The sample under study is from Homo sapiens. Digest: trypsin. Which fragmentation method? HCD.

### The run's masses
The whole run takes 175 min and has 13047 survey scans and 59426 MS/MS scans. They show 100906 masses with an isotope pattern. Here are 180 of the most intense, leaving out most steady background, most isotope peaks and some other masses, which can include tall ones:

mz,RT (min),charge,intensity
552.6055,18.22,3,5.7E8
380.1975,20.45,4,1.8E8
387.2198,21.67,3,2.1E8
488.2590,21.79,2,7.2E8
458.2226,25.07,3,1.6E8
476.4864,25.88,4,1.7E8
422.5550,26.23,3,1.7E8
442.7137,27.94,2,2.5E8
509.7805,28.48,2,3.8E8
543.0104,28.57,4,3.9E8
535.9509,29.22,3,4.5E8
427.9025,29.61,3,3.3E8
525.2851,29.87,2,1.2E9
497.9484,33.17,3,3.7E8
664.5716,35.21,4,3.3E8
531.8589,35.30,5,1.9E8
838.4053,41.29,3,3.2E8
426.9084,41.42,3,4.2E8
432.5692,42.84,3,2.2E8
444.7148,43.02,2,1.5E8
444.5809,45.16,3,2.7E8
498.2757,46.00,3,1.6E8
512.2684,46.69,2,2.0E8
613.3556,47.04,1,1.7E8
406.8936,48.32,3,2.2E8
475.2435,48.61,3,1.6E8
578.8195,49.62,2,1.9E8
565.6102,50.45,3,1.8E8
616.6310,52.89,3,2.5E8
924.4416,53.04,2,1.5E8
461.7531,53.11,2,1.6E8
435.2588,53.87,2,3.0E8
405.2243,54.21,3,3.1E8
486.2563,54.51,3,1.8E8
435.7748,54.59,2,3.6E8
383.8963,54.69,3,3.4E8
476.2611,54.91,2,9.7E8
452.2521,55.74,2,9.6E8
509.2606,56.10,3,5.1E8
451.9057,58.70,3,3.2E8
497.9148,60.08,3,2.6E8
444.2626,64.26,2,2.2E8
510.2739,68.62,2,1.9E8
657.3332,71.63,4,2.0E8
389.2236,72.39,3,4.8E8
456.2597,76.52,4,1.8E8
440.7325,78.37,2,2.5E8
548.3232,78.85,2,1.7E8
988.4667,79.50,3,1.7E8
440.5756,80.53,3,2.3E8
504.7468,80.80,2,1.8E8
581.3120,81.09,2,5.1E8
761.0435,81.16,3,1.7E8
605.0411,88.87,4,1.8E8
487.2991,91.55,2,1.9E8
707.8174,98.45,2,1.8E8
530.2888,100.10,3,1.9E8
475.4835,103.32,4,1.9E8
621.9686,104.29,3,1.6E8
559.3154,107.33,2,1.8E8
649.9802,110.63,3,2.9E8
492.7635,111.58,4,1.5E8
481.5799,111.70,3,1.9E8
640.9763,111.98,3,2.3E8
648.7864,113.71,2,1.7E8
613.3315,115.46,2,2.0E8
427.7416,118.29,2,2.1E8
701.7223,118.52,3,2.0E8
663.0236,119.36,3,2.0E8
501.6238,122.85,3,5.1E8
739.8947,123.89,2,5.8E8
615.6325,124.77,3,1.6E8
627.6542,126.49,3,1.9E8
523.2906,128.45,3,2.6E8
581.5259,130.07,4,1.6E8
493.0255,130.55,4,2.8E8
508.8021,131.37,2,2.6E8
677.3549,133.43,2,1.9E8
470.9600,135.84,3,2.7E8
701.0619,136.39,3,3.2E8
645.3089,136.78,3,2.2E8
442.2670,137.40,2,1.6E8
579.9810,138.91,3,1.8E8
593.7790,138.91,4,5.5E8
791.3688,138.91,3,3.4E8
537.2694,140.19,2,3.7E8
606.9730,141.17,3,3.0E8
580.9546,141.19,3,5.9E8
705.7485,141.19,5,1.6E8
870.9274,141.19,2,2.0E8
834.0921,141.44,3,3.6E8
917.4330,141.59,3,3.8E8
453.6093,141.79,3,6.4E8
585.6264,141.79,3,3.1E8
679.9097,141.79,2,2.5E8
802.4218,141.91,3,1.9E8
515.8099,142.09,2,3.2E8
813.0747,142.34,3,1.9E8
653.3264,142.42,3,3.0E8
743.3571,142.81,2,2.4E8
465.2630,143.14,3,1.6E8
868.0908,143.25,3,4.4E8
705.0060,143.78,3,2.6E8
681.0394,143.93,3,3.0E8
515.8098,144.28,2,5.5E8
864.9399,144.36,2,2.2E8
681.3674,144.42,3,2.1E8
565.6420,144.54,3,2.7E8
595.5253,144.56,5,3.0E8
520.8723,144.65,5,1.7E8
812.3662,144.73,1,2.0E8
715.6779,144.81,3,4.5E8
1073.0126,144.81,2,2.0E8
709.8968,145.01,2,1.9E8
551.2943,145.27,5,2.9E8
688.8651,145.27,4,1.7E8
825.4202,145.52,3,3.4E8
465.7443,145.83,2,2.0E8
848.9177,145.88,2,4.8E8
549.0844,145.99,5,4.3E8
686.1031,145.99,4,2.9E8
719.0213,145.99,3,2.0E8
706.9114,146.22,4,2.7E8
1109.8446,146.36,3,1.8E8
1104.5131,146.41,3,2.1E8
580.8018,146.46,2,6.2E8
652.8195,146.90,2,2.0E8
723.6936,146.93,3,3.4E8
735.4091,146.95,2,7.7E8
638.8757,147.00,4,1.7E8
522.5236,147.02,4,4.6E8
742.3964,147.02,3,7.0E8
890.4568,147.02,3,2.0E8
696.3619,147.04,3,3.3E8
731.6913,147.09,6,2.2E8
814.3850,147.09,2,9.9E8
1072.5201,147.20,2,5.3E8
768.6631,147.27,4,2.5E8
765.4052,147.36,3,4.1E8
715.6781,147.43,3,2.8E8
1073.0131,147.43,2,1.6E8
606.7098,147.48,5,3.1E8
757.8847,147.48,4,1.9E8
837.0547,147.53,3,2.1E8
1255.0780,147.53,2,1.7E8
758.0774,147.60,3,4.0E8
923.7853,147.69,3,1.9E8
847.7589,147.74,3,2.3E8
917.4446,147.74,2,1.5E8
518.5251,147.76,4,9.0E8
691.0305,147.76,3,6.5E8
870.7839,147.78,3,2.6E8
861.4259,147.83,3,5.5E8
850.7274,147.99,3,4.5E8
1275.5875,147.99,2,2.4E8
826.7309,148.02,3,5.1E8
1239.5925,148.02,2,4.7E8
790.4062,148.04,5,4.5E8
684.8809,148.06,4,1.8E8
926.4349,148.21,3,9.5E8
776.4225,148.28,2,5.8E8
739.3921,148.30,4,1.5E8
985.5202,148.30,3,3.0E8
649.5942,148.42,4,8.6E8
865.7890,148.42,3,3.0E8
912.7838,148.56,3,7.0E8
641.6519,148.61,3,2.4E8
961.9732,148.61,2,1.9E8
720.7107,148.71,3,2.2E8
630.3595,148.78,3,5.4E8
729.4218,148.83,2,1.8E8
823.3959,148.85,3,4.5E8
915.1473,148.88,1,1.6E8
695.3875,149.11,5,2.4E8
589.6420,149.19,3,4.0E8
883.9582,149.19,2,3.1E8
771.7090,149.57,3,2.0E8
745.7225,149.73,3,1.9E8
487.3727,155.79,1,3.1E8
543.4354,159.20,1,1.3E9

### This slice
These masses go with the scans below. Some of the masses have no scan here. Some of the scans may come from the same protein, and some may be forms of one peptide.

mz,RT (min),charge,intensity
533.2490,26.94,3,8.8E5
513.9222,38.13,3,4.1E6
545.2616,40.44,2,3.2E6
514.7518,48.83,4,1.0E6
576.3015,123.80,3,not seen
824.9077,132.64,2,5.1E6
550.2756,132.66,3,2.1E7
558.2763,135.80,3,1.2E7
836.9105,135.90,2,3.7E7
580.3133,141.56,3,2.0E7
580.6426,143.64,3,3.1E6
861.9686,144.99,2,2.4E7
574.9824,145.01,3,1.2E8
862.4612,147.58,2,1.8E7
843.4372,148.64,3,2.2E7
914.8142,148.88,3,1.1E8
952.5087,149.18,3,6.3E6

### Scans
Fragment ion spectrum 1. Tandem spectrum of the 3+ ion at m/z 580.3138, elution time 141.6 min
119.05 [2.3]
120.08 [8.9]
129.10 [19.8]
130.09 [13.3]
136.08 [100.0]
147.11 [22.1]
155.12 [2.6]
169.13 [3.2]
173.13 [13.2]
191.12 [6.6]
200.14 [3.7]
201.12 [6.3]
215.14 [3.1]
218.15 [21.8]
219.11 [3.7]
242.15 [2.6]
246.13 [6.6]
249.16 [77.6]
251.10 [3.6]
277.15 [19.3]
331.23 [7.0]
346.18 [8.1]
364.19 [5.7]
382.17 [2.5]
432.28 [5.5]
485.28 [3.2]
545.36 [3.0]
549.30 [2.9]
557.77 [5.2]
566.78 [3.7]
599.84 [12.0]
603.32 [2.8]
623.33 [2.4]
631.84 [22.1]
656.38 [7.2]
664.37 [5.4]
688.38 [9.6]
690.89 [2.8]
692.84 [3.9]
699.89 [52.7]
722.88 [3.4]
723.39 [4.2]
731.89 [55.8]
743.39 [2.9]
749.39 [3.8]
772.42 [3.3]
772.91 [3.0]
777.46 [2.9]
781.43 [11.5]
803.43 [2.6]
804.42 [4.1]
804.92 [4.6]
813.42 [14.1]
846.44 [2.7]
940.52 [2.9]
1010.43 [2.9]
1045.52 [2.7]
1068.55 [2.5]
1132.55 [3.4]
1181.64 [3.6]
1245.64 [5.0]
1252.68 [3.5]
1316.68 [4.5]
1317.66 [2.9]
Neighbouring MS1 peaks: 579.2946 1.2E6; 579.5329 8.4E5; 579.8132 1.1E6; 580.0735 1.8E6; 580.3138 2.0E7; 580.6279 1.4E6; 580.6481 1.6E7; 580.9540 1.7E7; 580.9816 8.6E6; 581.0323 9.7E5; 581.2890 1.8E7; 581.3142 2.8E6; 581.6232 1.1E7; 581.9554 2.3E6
Assignment: LYSLGNGRWM(ox)LTLAK (very strong)
Source protein: 2',3'-cyclic-nucleotide 3'-phosphodiesterase (CNP, P09543)
Fragment matches: y1-H2O+ = 129.10; y1-NH3+ = 130.09; Imm-Y = 136.08; y1+ = 147.11; y2-H2O+ = 200.14; y2-NH3+ = 201.12; internal LT = 215.14; y2+ = 218.15; a2+ = 249.16; internal YS = 251.10; b2+ = 277.15; y3+ = 331.23; b3-H2O+ = 346.18; b3+ = 364.19; y4+ = 432.28; y5+ = 545.36; y11-CH4SO++ = 599.84; y10++ = 603.32; y11-NH3++ = 623.33; y11++ = 631.84; y12-CH4SO++ = 656.38; y12++ = 688.38; y13-CH4SO++ = 699.89; y13-H2O++ = 722.88; y13-H2O++ M+1 = 723.39; y13++ = 731.89; y14-CH4SO++ = 781.43; y14-H2O++ = 804.42; y14-NH3++ = 804.92; y14++ = 813.42; y11-NH3+ = 1245.64

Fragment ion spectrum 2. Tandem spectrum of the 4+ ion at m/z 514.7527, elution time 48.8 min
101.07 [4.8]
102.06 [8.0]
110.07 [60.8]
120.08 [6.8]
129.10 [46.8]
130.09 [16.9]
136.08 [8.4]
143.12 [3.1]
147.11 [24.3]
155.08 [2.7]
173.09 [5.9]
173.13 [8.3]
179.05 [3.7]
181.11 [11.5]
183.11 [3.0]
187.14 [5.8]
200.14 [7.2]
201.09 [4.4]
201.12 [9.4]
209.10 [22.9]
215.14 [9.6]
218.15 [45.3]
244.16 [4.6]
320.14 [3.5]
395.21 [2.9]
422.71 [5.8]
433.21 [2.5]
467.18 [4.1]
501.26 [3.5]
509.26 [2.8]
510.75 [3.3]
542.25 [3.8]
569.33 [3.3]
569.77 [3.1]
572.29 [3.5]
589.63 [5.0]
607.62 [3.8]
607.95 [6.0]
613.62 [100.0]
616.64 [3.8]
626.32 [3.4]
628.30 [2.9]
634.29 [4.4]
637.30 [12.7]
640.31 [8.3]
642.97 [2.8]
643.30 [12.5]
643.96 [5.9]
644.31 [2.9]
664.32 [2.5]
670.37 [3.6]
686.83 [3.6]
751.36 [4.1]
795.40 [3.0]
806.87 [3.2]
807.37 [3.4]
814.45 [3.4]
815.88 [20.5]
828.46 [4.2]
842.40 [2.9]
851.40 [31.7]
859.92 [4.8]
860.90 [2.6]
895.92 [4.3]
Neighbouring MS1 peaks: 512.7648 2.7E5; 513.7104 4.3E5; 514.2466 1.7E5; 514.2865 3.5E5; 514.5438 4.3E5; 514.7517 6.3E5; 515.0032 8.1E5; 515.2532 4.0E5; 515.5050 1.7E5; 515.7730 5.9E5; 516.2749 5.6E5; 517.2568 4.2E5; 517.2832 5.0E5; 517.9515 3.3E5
Assignment: HAEELERLC(cam)ESNRVDAK (very strong)
Source protein: Signal recognition particle subunit SRP68 (SRP68, Q9UHB9)
Fragment matches: Imm-E = 102.06; Imm-H = 110.07; y1-H2O+ = 129.10; y1-NH3+ = 130.09; y1+ = 147.11; internal AE-CO = 173.09; a2+ = 181.11; y2-H2O+ = 200.14; internal AE = 201.09; y2-NH3+ = 201.12; b2+ = 209.10; y2+ = 218.15; b3-H2O+ = 320.14; y7++ = 395.21; b7++ = 433.21; b4+ = 467.18; b13+++ = 542.25; b9++ = 569.77; b15+++ = 613.62; y15+++ = 616.64; b10++ = 634.29; b16+++ = 637.30; y16+++ = 640.31; y13++ = 795.40; y14++ = 859.92

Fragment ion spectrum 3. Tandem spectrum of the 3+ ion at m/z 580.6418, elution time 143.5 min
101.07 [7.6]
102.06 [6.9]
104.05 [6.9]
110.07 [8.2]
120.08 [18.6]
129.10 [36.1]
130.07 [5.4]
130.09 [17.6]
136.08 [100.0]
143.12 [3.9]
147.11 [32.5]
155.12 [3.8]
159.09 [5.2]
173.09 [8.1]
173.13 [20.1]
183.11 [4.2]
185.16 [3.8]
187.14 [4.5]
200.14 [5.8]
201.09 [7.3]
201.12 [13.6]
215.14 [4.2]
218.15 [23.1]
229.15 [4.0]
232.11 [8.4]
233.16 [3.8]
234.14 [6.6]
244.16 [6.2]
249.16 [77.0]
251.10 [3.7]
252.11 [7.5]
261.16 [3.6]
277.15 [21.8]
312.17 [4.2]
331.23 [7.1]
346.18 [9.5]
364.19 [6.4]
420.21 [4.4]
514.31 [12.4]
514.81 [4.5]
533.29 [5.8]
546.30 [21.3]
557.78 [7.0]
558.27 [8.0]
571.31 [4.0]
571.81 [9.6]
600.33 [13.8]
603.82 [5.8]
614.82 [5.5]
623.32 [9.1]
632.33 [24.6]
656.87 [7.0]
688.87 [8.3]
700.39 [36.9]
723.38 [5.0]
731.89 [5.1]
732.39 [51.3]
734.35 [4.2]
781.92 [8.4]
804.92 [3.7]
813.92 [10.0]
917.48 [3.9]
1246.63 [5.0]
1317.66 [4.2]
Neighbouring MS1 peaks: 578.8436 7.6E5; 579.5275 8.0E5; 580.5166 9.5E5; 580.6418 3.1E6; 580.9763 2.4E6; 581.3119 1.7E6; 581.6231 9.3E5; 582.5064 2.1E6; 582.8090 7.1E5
Compared with scan 1, this peptide measures about 0.98 Da heavier. Shared peaks include scan 1's b2+, b3+, y1+, y2+ and y3+. Moved by the same mass, divided by the ion's charge: scan 1's y10++ to 603.82, y11++ to 632.33, y12++ to 688.87, y13++ to 732.39, y14++ to 813.92.
Assignment: LYSLGN(deam)GRWM(ox)LTLAK (very strong)
Source protein: 2',3'-cyclic-nucleotide 3'-phosphodiesterase (CNP, P09543)
Fragment matches: Imm-M = 104.05; y1-H2O+ = 129.10; y1-NH3+ = 130.09; Imm-Y = 136.08; y1+ = 147.11; Imm-W = 159.09; internal LT-CO = 187.14; y2-H2O+ = 200.14; y2-NH3+ = 201.12; internal LT = 215.14; y2+ = 218.15; a2+ = 249.16; internal YS = 251.10; b2+ = 277.15; y3+ = 331.23; b3-H2O+ = 346.18; b3+ = 364.19; y9-CH4SO++ = 514.31; y9++ = 546.30; y11-CH4SO++ = 600.33; y10++ = 603.82; y11-H2O++ = 623.32; y11++ = 632.33; y12-CH4SO++ = 656.87; y12++ = 688.87; y13-CH4SO++ = 700.39; y13-H2O++ = 723.38; y13++ = 732.39; y14-CH4SO++ = 781.92; y14-H2O++ = 804.92; y14++ = 813.92; y11-NH3+ = 1246.63

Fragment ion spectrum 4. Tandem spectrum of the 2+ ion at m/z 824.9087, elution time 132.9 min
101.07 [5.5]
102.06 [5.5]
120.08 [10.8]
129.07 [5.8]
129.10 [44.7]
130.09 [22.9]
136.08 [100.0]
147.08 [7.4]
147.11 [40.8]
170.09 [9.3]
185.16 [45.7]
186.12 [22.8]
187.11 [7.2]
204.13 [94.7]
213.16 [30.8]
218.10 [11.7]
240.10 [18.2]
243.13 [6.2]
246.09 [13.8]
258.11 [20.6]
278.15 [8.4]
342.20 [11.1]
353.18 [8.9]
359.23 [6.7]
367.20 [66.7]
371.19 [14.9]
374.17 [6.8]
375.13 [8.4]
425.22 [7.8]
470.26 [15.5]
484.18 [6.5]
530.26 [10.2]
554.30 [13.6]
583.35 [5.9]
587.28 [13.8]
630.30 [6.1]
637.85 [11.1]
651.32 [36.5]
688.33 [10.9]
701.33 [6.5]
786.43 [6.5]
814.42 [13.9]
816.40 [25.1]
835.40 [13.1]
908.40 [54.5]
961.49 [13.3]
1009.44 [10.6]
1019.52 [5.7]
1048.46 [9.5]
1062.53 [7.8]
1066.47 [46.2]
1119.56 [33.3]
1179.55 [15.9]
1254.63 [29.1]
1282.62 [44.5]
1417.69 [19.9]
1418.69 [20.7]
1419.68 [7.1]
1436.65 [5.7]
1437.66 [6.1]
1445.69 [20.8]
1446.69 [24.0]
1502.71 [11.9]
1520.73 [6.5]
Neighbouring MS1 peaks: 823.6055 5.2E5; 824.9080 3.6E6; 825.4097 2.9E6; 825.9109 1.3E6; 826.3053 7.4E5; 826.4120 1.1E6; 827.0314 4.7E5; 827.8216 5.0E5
Assignment: NMEVRAIFTGYYGK (very strong)
Source protein: 2',3'-cyclic-nucleotide 3'-phosphodiesterase (CNP, P09543)
Fragment matches: Imm-E = 102.06; Imm-F = 120.08; y1-H2O+ = 129.10; y1-NH3+ = 130.09; Imm-Y = 136.08; y1+ = 147.11; y2-H2O+ = 186.12; y2-NH3+ = 187.11; y2+ = 204.13; a2+ = 218.10; b2+ = 246.09; y3+ = 367.20; b3+ = 375.13; y4+ = 530.26; y5+ = 587.28; b5+ = 630.30; y11++ = 637.85; y6+ = 688.33; a7+ = 786.43; b7+ = 814.42; precursor-NH3++ = 816.40; y7+ = 835.40; b8+ = 961.49; y9+ = 1019.52; b9+ = 1062.53; b10+ = 1119.56; a11+ = 1254.63; b11+ = 1282.62; a12+ = 1417.69; a12+ M+1 = 1418.69; b12+ = 1445.69; b12+ M+1 = 1446.69; b13+ = 1502.71

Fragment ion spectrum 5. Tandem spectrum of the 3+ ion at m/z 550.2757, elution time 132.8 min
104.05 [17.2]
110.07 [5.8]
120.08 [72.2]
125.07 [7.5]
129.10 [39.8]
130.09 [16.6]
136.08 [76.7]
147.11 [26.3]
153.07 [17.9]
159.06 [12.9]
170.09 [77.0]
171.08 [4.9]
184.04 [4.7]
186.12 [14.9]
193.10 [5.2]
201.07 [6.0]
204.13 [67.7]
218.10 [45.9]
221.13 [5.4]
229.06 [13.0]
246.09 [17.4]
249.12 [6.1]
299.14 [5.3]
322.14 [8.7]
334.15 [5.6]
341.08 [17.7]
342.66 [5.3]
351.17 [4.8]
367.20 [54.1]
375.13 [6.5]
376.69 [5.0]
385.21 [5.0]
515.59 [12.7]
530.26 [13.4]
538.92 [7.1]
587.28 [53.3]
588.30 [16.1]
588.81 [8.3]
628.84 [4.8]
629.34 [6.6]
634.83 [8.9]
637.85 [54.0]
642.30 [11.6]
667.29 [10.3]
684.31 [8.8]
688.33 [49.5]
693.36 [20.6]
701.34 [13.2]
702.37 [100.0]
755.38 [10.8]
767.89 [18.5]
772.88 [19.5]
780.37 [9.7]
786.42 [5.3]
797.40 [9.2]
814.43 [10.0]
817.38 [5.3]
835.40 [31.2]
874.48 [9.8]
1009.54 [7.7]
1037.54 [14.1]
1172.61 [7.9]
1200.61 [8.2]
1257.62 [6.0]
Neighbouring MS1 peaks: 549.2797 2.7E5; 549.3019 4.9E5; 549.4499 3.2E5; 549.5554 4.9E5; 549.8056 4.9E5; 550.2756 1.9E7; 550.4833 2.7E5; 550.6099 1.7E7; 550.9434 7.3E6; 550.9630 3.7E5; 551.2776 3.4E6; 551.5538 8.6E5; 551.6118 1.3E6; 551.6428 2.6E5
The same neutral mass as scan 4, in a different charge state and at about the same time. Shared peaks include scan 4's y1+, y2+, y3+, y4+, y5+, y6+, y7+ and y11++.
Assignment: NMEVRAIFTGYYGK (very strong)
Source protein: 2',3'-cyclic-nucleotide 3'-phosphodiesterase (CNP, P09543)
Fragment matches: Imm-M = 104.05; Imm-F = 120.08; y1-H2O+ = 129.10; y1-NH3+ = 130.09; Imm-Y = 136.08; y1+ = 147.11; y2-H2O+ = 186.12; y2+ = 204.13; a2+ = 218.10; internal FT-CO = 221.13; b2-NH3+ = 229.06; b2+ = 246.09; internal FT = 249.12; internal TGY = 322.14; b6-NH3++ = 342.66; b6++ = 351.17; y3+ = 367.20; b3+ = 375.13; y4+ = 530.26; y5+ = 587.28; y11-H2O++ = 628.84; y11-H2O++ M+1 = 629.34; y11++ = 637.85; b6-NH3+ = 684.31; y6+ = 688.33; y12-H2O++ = 693.36; b6+ = 701.34; y12++ = 702.37; y13++ = 767.89; b7-NH3+ = 797.40; b7+ = 814.43; y7-H2O+ = 817.38; y7+ = 835.40

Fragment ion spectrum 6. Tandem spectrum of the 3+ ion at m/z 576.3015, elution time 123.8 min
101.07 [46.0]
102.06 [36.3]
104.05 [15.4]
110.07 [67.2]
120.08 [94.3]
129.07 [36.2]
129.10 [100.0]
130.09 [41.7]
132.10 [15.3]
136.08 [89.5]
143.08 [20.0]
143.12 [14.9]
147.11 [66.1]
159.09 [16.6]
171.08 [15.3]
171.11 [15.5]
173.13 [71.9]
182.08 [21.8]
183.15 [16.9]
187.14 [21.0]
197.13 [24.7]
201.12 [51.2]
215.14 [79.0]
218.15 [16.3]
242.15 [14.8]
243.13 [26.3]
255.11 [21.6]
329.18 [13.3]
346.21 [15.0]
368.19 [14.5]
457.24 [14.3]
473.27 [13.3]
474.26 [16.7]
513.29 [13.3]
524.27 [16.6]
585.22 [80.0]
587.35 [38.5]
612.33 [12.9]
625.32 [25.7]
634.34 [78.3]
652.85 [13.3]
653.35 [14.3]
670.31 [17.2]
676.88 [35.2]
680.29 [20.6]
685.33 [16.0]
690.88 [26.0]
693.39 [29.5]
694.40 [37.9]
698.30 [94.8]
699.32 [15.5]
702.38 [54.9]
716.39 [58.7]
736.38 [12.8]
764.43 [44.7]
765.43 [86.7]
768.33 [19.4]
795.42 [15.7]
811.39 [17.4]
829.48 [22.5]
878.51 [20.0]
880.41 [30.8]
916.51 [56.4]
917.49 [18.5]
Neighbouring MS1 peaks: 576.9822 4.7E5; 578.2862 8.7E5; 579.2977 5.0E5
Assignment: HSSTGDLLSLELQQAK (very strong)
Source protein: Roquin-2 (RC3H2, Q9HBD1)
Fragment matches: Imm-Q = 101.07; Imm-E = 102.06; Imm-H = 110.07; y1-H2O+ = 129.10; y1-NH3+ = 130.09; y1+ = 147.11; y2-NH3+ = 201.12; y2+ = 218.15; y3-NH3+ = 329.18; y3+ = 346.21; y4-NH3+ = 457.24; y4+ = 474.26; b6+ = 585.22; y5+ = 587.35; a7+ = 670.31; b7-H2O+ = 680.29; b7+ = 698.30; y6+ = 716.39; y15++ = 795.42; b8+ = 811.39; y7+ = 829.48; b9-H2O+ = 880.41; y8+ = 916.51

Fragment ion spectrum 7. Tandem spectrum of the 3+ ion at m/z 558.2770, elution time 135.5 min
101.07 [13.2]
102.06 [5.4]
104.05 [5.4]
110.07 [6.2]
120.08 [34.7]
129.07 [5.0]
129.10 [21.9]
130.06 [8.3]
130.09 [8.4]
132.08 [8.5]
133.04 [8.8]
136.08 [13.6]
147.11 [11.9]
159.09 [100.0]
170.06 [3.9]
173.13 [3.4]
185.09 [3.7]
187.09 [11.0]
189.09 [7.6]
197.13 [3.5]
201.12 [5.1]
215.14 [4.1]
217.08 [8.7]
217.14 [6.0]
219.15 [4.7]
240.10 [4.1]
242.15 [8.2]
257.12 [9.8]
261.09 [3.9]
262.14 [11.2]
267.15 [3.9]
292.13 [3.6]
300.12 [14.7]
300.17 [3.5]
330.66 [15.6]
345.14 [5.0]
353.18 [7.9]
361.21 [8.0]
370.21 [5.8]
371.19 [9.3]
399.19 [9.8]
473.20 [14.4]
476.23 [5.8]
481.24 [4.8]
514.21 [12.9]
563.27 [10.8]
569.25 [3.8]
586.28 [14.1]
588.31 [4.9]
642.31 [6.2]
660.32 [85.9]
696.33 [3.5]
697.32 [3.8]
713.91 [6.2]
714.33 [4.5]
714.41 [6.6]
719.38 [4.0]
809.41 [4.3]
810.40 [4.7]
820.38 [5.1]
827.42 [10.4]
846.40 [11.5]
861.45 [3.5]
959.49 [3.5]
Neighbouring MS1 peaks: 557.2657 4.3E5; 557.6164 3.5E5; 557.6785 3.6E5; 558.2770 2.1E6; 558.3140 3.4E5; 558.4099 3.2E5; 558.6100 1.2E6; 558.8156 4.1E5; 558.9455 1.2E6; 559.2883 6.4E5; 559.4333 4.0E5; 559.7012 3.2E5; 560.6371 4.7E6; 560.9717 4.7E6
Assignment: SEQQLQLWPSDVDK (very strong)
Source protein: 2',3'-cyclic-nucleotide 3'-phosphodiesterase (CNP, P09543)
Fragment matches: Imm-Q = 101.07; Imm-E = 102.06; y1-H2O+ = 129.10; y1-NH3+ = 130.09; y1+ = 147.11; Imm-W = 159.09; internal PS = 185.09; a2+ = 189.09; b2+ = 217.08; internal QL = 242.15; internal QQ = 257.12; y2+ = 262.14; internal PSD = 300.12; internal LW = 300.17; y6++ = 330.66; b3+ = 345.14; y3+ = 361.21; internal QQL = 370.21; internal PSDV = 399.19; b4+ = 473.20; y4+ = 476.23; internal PSDVD = 514.21; y5+ = 563.27; b5-NH3+ = 569.25; b5+ = 586.28; y6-H2O+ = 642.31; y6+ = 660.32; b6-H2O+ = 696.33; b6-NH3+ = 697.32; b7-H2O+ = 809.41; b7-NH3+ = 810.40; b7+ = 827.42; y7+ = 846.40; y8+ = 959.49

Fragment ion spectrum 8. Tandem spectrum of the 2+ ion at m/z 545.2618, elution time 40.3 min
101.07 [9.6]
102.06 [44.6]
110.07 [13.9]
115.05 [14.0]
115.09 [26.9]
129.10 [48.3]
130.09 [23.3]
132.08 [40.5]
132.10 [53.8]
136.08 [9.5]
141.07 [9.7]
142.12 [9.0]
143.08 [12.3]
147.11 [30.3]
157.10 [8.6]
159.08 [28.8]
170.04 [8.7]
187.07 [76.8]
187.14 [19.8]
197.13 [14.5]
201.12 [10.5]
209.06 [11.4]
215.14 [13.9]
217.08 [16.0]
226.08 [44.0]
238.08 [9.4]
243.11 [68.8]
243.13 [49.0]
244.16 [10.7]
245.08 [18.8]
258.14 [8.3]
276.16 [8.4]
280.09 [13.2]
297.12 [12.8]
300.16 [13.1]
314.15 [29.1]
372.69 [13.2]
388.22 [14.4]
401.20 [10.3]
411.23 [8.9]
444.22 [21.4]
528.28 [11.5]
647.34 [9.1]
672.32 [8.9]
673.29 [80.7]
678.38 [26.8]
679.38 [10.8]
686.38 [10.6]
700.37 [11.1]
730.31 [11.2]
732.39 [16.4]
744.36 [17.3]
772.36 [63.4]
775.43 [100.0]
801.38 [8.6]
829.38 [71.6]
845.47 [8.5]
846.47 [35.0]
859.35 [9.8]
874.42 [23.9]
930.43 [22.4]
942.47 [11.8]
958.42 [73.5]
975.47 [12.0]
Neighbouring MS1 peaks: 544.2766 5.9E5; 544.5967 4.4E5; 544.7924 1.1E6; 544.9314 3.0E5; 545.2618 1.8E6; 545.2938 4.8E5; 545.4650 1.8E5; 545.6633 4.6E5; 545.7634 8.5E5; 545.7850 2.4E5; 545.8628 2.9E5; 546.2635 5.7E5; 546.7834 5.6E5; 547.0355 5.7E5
Assignment: GGSRGEEVGEL (very strong)
Source protein: 2',3'-cyclic-nucleotide 3'-phosphodiesterase (CNP, P09543)
Fragment matches: Imm-E = 102.06; b2+ = 115.05; y1+ = 132.10; y2-H2O+ = 243.13; y3-H2O+ = 300.16; b7+ = 673.29; a8+ = 744.36; b8+ = 772.36; a9+ = 801.38; b9+ = 829.38; a10+ = 930.43; b10+ = 958.42; y9+ = 975.47

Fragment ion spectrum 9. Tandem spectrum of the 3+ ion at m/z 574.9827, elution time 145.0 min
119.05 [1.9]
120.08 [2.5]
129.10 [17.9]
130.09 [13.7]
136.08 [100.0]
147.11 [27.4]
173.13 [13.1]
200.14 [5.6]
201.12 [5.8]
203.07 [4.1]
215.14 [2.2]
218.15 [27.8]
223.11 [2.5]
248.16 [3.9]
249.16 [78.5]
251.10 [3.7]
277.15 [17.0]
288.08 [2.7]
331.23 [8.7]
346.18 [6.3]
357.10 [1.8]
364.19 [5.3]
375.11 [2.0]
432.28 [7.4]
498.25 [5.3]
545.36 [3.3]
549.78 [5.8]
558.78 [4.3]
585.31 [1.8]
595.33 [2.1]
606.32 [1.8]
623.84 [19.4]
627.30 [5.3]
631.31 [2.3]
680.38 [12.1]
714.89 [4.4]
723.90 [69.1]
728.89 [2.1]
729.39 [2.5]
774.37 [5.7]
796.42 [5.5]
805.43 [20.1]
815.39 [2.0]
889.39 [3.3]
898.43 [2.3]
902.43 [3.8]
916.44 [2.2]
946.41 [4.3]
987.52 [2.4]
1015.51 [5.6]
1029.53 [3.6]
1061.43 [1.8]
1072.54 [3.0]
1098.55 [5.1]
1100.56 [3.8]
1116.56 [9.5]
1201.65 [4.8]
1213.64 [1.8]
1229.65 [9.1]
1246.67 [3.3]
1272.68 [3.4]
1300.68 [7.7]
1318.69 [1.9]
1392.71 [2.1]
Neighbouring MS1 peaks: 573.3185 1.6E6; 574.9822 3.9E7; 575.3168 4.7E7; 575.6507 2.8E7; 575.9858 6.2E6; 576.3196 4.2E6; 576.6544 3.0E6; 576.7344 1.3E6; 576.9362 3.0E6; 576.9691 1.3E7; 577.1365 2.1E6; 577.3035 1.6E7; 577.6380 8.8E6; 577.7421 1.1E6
Against scan 1, the neutral mass is about 15.99 Da lighter. Recurring here: scan 1's b2+, b3+, y1+, y2+, y3+, y4+ and y5+. Moved by the same mass, divided by the ion's charge: that scan's y10++ to 595.33, y11++ to 623.84, y12++ to 680.38, y13++ to 723.90, y14++ to 805.43.
Assignment: LYSLGNGRWMLTLAK (very strong)
Source protein: 2',3'-cyclic-nucleotide 3'-phosphodiesterase (CNP, P09543)
Fragment matches: y1-H2O+ = 129.10; y1-NH3+ = 130.09; Imm-Y = 136.08; y1+ = 147.11; y2-H2O+ = 200.14; y2-NH3+ = 201.12; internal LT = 215.14; y2+ = 218.15; internal YS-CO = 223.11; a2+ = 249.16; internal YS = 251.10; b2+ = 277.15; y3+ = 331.23; b3-H2O+ = 346.18; b3+ = 364.19; y4+ = 432.28; y5+ = 545.36; y10++ = 595.33; y11++ = 623.84; b6-NH3+ = 631.31; y12++ = 680.38; y13-H2O++ = 714.89; y13++ = 723.90; y14-H2O++ = 796.42; y14++ = 805.43; b9-H2O+ = 1029.53; y11-NH3+ = 1229.65; y11+ = 1246.67; b12+ = 1392.71

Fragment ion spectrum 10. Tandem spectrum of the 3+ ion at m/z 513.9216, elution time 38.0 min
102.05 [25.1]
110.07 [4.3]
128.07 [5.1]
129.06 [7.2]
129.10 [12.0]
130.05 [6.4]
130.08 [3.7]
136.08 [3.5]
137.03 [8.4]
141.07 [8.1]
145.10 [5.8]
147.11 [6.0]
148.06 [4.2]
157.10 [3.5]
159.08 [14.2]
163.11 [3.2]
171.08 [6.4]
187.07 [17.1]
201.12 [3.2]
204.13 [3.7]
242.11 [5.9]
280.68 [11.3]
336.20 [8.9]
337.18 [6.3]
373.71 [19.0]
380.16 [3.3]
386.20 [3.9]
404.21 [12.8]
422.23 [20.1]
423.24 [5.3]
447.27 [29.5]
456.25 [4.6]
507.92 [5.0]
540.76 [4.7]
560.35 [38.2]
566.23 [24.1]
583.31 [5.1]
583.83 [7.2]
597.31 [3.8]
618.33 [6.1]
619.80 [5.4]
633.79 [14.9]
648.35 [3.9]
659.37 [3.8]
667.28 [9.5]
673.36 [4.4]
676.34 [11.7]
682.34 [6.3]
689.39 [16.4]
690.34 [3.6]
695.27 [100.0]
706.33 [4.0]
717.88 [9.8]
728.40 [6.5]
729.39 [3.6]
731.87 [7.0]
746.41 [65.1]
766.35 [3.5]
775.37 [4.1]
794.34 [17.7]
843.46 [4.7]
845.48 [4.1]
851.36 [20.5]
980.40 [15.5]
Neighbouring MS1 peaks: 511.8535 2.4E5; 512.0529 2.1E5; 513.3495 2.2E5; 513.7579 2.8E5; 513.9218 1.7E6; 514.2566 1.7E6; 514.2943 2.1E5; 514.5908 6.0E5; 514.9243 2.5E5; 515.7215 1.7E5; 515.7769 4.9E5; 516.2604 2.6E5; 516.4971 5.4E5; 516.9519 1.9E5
Assignment: not identified

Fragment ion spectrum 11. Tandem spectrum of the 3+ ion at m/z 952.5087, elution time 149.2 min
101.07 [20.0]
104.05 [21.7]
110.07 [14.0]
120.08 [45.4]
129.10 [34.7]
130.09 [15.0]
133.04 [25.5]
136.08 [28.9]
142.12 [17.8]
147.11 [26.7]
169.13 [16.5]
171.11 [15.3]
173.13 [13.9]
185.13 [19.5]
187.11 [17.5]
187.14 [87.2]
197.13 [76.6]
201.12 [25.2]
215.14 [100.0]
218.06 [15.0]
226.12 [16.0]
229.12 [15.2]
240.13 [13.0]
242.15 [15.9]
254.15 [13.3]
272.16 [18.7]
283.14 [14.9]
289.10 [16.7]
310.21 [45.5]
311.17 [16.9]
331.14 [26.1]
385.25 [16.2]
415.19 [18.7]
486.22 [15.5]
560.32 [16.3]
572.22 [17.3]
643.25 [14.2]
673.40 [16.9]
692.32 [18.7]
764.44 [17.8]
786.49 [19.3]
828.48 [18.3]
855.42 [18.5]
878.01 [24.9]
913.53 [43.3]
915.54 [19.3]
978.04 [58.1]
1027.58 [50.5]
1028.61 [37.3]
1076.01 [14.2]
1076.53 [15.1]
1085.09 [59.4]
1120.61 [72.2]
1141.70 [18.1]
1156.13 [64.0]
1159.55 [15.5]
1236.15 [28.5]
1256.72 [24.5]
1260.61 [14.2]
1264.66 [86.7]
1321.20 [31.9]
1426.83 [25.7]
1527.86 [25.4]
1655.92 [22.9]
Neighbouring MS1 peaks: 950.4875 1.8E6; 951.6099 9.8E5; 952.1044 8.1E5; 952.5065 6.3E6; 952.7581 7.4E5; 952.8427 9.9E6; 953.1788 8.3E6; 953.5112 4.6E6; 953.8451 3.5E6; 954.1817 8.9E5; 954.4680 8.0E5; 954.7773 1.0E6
Assignment: ITLGC(cam)AADVEAVQTGLDLLEILRQEK (very strong)
Source protein: 2',3'-cyclic-nucleotide 3'-phosphodiesterase (CNP, P09543)
Fragment matches: Imm-Q = 101.07; y1-H2O+ = 129.10; y1-NH3+ = 130.09; Imm-C(cam) = 133.04; y1+ = 147.11; internal LG = 171.11; a2+ = 187.14; b2-H2O+ = 197.13; internal VE-CO = 201.12; b2+ = 215.14; internal GC(cam) = 218.06; internal VE = 229.12; internal TLG-H2O = 254.15; internal TLG = 272.16; internal GC(cam)A = 289.10; b3-H2O+ = 310.21; internal LGC(cam) = 331.14; b4+ = 385.25; internal ADVE = 415.19; y4+ = 560.32; y5+ = 673.40; y13++ = 764.44; y6+ = 786.49; y14++ = 828.48; y15++ = 878.01; y16++ = 913.53; y7+ = 915.54; y17++ = 978.04; y18++ = 1027.58; y8+ = 1028.61; y19++ = 1085.09; y20++ = 1120.61; y9+ = 1141.70; y21++ = 1156.13; y22++ = 1236.15; y10+ = 1256.72; y23++ = 1264.66; y24++ = 1321.20; y12+ = 1426.83; y13+ = 1527.86; y14+ = 1655.92

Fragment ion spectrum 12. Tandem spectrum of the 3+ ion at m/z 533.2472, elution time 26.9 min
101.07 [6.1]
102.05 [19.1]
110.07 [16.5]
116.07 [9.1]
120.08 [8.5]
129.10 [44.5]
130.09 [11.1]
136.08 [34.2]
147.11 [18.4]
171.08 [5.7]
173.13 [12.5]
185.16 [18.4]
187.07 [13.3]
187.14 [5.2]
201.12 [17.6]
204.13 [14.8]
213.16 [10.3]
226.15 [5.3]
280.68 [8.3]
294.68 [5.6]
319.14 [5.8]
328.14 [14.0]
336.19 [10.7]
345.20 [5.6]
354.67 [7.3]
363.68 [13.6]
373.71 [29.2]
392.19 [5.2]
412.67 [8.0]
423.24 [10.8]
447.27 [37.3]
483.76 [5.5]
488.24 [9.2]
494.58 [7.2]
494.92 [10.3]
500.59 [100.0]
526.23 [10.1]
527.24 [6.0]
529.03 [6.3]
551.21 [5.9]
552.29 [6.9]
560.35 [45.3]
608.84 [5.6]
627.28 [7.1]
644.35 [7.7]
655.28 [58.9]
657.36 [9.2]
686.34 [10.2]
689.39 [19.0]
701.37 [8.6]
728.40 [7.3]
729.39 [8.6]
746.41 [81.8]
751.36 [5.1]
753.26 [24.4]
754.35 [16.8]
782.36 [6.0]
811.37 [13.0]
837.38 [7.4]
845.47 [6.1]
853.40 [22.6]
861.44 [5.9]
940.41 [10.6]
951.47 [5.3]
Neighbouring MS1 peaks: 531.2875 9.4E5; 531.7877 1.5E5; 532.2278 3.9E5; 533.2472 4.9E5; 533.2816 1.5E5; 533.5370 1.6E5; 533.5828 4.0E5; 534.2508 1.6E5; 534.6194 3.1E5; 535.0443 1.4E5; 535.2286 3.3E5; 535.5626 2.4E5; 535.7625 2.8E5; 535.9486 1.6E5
Assignment: GGS(ph)RGEEVGELSRGK (strong)
Source protein: 2',3'-cyclic-nucleotide 3'-phosphodiesterase (CNP, P09543)
Fragment matches: Imm-E = 102.05; y1-H2O+ = 129.10; y1-NH3+ = 130.09; y1+ = 147.11; internal LS-CO = 173.13; internal GE = 187.07; internal LS = 201.12; y2+ = 204.13; y5++ = 280.68; b7-H3PO4++ = 328.14; y6-H2O++ = 336.19; y6++ = 345.20; y7++ = 373.71; y8++ = 423.24; y4+ = 447.27; precursor-H3PO4+++ = 500.59; b6-H3PO4+ = 526.23; precursor-H2O+++ = 527.24; y10++ = 552.29; y5+ = 560.35; b7-H3PO4+ = 655.28; y6+ = 689.39; y7-H2O+ = 728.40; y7-NH3+ = 729.39; y7+ = 746.41; b7+ = 753.26; b8-H3PO4+ = 754.35; b9-H3PO4+ = 811.37; b10-H3PO4+ = 940.41

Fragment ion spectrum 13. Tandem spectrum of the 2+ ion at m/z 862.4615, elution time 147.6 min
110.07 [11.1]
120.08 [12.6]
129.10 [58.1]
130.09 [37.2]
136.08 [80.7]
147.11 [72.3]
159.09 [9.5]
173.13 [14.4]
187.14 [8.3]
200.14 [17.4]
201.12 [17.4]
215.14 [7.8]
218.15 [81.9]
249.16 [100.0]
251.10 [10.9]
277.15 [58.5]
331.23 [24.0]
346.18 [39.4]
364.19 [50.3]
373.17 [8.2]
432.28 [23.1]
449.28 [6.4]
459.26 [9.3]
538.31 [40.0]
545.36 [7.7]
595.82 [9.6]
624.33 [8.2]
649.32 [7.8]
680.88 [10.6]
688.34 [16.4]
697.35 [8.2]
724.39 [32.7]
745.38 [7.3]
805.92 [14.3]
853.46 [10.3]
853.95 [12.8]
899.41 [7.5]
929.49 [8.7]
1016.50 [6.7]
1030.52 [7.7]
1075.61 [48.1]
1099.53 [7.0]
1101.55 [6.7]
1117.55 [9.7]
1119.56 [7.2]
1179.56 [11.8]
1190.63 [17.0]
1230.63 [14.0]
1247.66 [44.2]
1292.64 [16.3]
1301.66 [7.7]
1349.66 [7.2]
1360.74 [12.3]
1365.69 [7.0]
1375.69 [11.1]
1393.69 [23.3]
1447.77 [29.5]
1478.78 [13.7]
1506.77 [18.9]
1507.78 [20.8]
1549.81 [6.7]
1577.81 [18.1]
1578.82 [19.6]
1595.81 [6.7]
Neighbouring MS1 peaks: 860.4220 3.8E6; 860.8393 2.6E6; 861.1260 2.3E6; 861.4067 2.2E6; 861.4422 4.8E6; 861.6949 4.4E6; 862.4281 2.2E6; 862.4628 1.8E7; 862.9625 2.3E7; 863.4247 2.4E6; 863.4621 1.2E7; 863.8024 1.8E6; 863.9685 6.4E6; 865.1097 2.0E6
Against scan 9, this peptide measures about 0.98 Da heavier. Recurring here: that scan's b2+, b3+, y1+, y2+, y3+, y4+ and y5+. Shifted by that mass, divided by the ion's charge: scan 9's b12+ to 1393.69, y10++ to 595.82, y11+ to 1247.66, y11++ to 624.33, y12++ to 680.88.
Assignment: LYSLGN(deam)GRWMLTLAK (very strong)
Source protein: 2',3'-cyclic-nucleotide 3'-phosphodiesterase (CNP, P09543)
Fragment matches: y1-H2O+ = 129.10; y1-NH3+ = 130.09; Imm-Y = 136.08; y1+ = 147.11; Imm-W = 159.09; internal LT-CO = 187.14; y2-H2O+ = 200.14; y2-NH3+ = 201.12; internal LT = 215.14; y2+ = 218.15; a2+ = 249.16; internal YS = 251.10; b2+ = 277.15; y3+ = 331.23; b3-H2O+ = 346.18; b3+ = 364.19; internal SLGN(deam) = 373.17; y4+ = 432.28; b4-H2O+ = 459.26; y9++ = 538.31; y5+ = 545.36; y10++ = 595.82; y11++ = 624.33; b6+ = 649.32; y12++ = 680.88; b12++ = 697.35; y13++ = 724.39; b13-NH3++ = 745.38; y14++ = 805.92; precursor-H2O++ = 853.46; precursor-NH3++ = 853.95; b9-H2O+ = 1030.52; y9+ = 1075.61; b10+ = 1179.56; y10+ = 1190.63; y11-NH3+ = 1230.63; y11+ = 1247.66; b11+ = 1292.64; y12+ = 1360.74; a12+ = 1365.69; b12-H2O+ = 1375.69; b12+ = 1393.69; y13+ = 1447.77; a13+ = 1478.78; b13+ = 1506.77; b13+ M+1 = 1507.78; a14+ = 1549.81; b14+ = 1577.81; b14+ M+1 = 1578.82

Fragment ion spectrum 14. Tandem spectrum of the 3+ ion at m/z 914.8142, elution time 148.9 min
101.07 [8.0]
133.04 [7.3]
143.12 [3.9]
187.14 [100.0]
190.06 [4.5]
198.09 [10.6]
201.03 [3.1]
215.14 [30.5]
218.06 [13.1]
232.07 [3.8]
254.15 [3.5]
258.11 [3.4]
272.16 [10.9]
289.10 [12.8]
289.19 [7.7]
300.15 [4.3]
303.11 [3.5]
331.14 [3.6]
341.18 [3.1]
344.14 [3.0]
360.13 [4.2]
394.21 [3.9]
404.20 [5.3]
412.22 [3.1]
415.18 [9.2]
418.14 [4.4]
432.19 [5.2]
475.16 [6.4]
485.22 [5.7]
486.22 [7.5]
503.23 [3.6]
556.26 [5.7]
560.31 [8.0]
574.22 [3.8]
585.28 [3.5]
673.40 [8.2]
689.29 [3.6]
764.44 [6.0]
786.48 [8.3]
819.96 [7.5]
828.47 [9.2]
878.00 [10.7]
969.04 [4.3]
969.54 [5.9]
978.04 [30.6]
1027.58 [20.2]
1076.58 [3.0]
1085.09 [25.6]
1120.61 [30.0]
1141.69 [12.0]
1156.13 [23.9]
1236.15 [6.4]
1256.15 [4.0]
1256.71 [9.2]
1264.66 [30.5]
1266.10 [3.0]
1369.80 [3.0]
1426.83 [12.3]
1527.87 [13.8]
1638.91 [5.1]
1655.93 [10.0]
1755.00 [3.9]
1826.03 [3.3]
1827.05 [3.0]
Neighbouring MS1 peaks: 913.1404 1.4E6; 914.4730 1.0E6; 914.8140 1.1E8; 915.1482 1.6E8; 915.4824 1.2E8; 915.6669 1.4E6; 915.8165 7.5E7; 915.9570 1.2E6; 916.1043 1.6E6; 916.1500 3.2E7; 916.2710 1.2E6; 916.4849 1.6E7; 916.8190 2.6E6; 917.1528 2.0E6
Relative to scan 11, the neutral mass is about 113.08 Da lighter. The peaks in common include scan 11's y15++, y17++, y18++, y19++, y20++, y21++, y22++ and y23++. Moved by the same mass: that scan's b4+ to 272.16 (b3+ here).
Assignment: TLGC(cam)AADVEAVQTGLDLLEILRQEK (very strong)
Source protein: 2',3'-cyclic-nucleotide 3'-phosphodiesterase (CNP, P09543)
Fragment matches: Imm-Q = 101.07; Imm-C(cam) = 133.04; a2+ = 187.14; internal GC(cam)-CO = 190.06; b2+ = 215.14; internal GC(cam) = 218.06; internal C(cam)A = 232.07; b3-H2O+ = 254.15; internal QE = 258.11; b3+ = 272.16; internal GC(cam)A = 289.10; internal VEA = 300.15; internal C(cam)AA = 303.11; internal LGC(cam) = 331.14; internal DVE = 344.14; internal GC(cam)AA = 360.13; a4+ = 404.20; internal ADVE = 415.18; internal C(cam)AAD = 418.14; b4+ = 432.19; b5-H2O+ = 485.22; b5+ = 503.23; b6-H2O+ = 556.26; y4+ = 560.31; y5+ = 673.40; b7+ = 689.29; y13++ = 764.44; y6+ = 786.48; y14-NH3++ = 819.96; y14++ = 828.47; y15++ = 878.00; y17-H2O++ = 969.04; y17-NH3++ = 969.54; y17++ = 978.04; y18++ = 1027.58; y19-NH3++ = 1076.58; y19++ = 1085.09; y20++ = 1120.61; y9+ = 1141.69; y21++ = 1156.13; y22++ = 1236.15; y23-NH3++ = 1256.15; y23++ = 1264.66; y11+ = 1369.80; y12+ = 1426.83; y13+ = 1527.87; y14-NH3+ = 1638.91; y14+ = 1655.93; y15+ = 1755.00; y16+ = 1826.03

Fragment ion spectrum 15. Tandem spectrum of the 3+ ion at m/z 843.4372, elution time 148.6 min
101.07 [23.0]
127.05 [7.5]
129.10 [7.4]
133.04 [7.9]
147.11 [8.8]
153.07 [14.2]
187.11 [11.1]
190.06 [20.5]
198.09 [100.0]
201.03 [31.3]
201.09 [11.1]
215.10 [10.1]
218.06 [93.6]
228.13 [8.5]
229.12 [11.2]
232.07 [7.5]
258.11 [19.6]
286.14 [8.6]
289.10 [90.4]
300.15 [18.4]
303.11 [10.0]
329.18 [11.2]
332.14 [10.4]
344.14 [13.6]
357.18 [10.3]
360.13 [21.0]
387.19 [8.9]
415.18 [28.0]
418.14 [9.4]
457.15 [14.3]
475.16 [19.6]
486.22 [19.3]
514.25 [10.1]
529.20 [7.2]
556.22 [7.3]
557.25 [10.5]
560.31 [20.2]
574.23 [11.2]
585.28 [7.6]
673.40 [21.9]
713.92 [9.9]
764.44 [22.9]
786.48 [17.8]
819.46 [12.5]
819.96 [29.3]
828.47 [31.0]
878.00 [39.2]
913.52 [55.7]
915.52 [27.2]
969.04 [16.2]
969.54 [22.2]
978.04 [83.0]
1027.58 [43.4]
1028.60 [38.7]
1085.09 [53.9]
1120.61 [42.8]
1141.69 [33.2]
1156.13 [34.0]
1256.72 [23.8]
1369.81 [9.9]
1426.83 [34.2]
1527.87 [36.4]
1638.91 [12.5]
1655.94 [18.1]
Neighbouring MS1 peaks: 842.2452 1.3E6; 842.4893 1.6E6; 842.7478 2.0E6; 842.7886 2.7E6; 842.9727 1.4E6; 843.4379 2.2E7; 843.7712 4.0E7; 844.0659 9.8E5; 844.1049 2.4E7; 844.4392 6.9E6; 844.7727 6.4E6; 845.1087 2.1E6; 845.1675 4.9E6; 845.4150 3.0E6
Against scan 14, the neutral mass is about 214.13 Da lighter. Shared peaks include scan 14's y14+, y14++, y15++, y17++, y18++, y19++, y20++ and y21++. Shifted by that mass: that scan's b4+ to 218.06 (b2+ here), b5+ to 289.10 (b3+ here), b7+ to 475.16 (b5+ here).
Assignment: GC(cam)AADVEAVQTGLDLLEILRQEK (very strong)
Source protein: 2',3'-cyclic-nucleotide 3'-phosphodiesterase (CNP, P09543)
Fragment matches: Imm-Q = 101.07; y1-H2O+ = 129.10; Imm-C(cam) = 133.04; y1+ = 147.11; internal DV-CO = 187.11; a2+ = 190.06; internal EA = 201.09; internal DV = 215.10; b2+ = 218.06; internal VQ = 228.13; internal VE = 229.12; internal C(cam)A = 232.07; internal QE = 258.11; internal ADV = 286.14; b3+ = 289.10; internal VEA = 300.15; internal C(cam)AA = 303.11; internal VQT = 329.18; internal DVE = 344.14; internal AADV = 357.18; b4+ = 360.13; y3-NH3+ = 387.19; internal ADVE = 415.18; internal C(cam)AAD = 418.14; b5-H2O+ = 457.15; b5+ = 475.16; b6-H2O+ = 556.22; y4+ = 560.31; b6+ = 574.23; y5+ = 673.40; y12++ = 713.92; y13++ = 764.44; y6+ = 786.48; y14-H2O++ = 819.46; y14-NH3++ = 819.96; y14++ = 828.47; y15++ = 878.00; y16++ = 913.52; y7+ = 915.52; y17-H2O++ = 969.04; y17-NH3++ = 969.54; y17++ = 978.04; y18++ = 1027.58; y19++ = 1085.09; y20++ = 1120.61; y9+ = 1141.69; y21++ = 1156.13; y10+ = 1256.72; y11+ = 1369.81; y12+ = 1426.83; y13+ = 1527.87; y14-NH3+ = 1638.91; y14+ = 1655.94

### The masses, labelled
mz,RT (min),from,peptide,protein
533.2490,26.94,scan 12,GGS(ph)RGEEVGELSRGK,CNP
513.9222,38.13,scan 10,unknown,-
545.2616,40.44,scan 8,GGSRGEEVGEL,CNP
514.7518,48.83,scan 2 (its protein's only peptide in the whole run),HAEELERLC(cam)ESNRVDAK,SRP68 (rests on one peptide)
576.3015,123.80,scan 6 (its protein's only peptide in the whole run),HSSTGDLLSLELQQAK,RC3H2 (rests on one peptide)
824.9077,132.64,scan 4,NMEVRAIFTGYYGK,CNP
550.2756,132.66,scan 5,NMEVRAIFTGYYGK,CNP
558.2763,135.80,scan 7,SEQQLQLWPSDVDK,CNP
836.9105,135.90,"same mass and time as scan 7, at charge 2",SEQQLQLWPSDVDK,CNP
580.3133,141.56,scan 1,LYSLGNGRWM(ox)LTLAK,CNP
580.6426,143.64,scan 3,LYSLGN(deam)GRWM(ox)LTLAK,CNP
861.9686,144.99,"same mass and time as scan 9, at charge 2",LYSLGNGRWMLTLAK,CNP
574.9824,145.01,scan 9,LYSLGNGRWMLTLAK,CNP
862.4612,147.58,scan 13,LYSLGN(deam)GRWMLTLAK,CNP
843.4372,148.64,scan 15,GC(cam)AADVEAVQTGLDLLEILRQEK,CNP
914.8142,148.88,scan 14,TLGC(cam)AADVEAVQTGLDLLEILRQEK,CNP
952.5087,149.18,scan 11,ITLGC(cam)AADVEAVQTGLDLLEILRQEK,CNP

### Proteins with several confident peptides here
- Scans 1, 3, 4, 5, 7, 8, 9, 11, 12, 13, 14 and 15: 8 peptides of 2',3'-cyclic-nucleotide 3'-phosphodiesterase (CNP, P09543). These scans cover residues 303-316 and 331-400 of its 421 residues.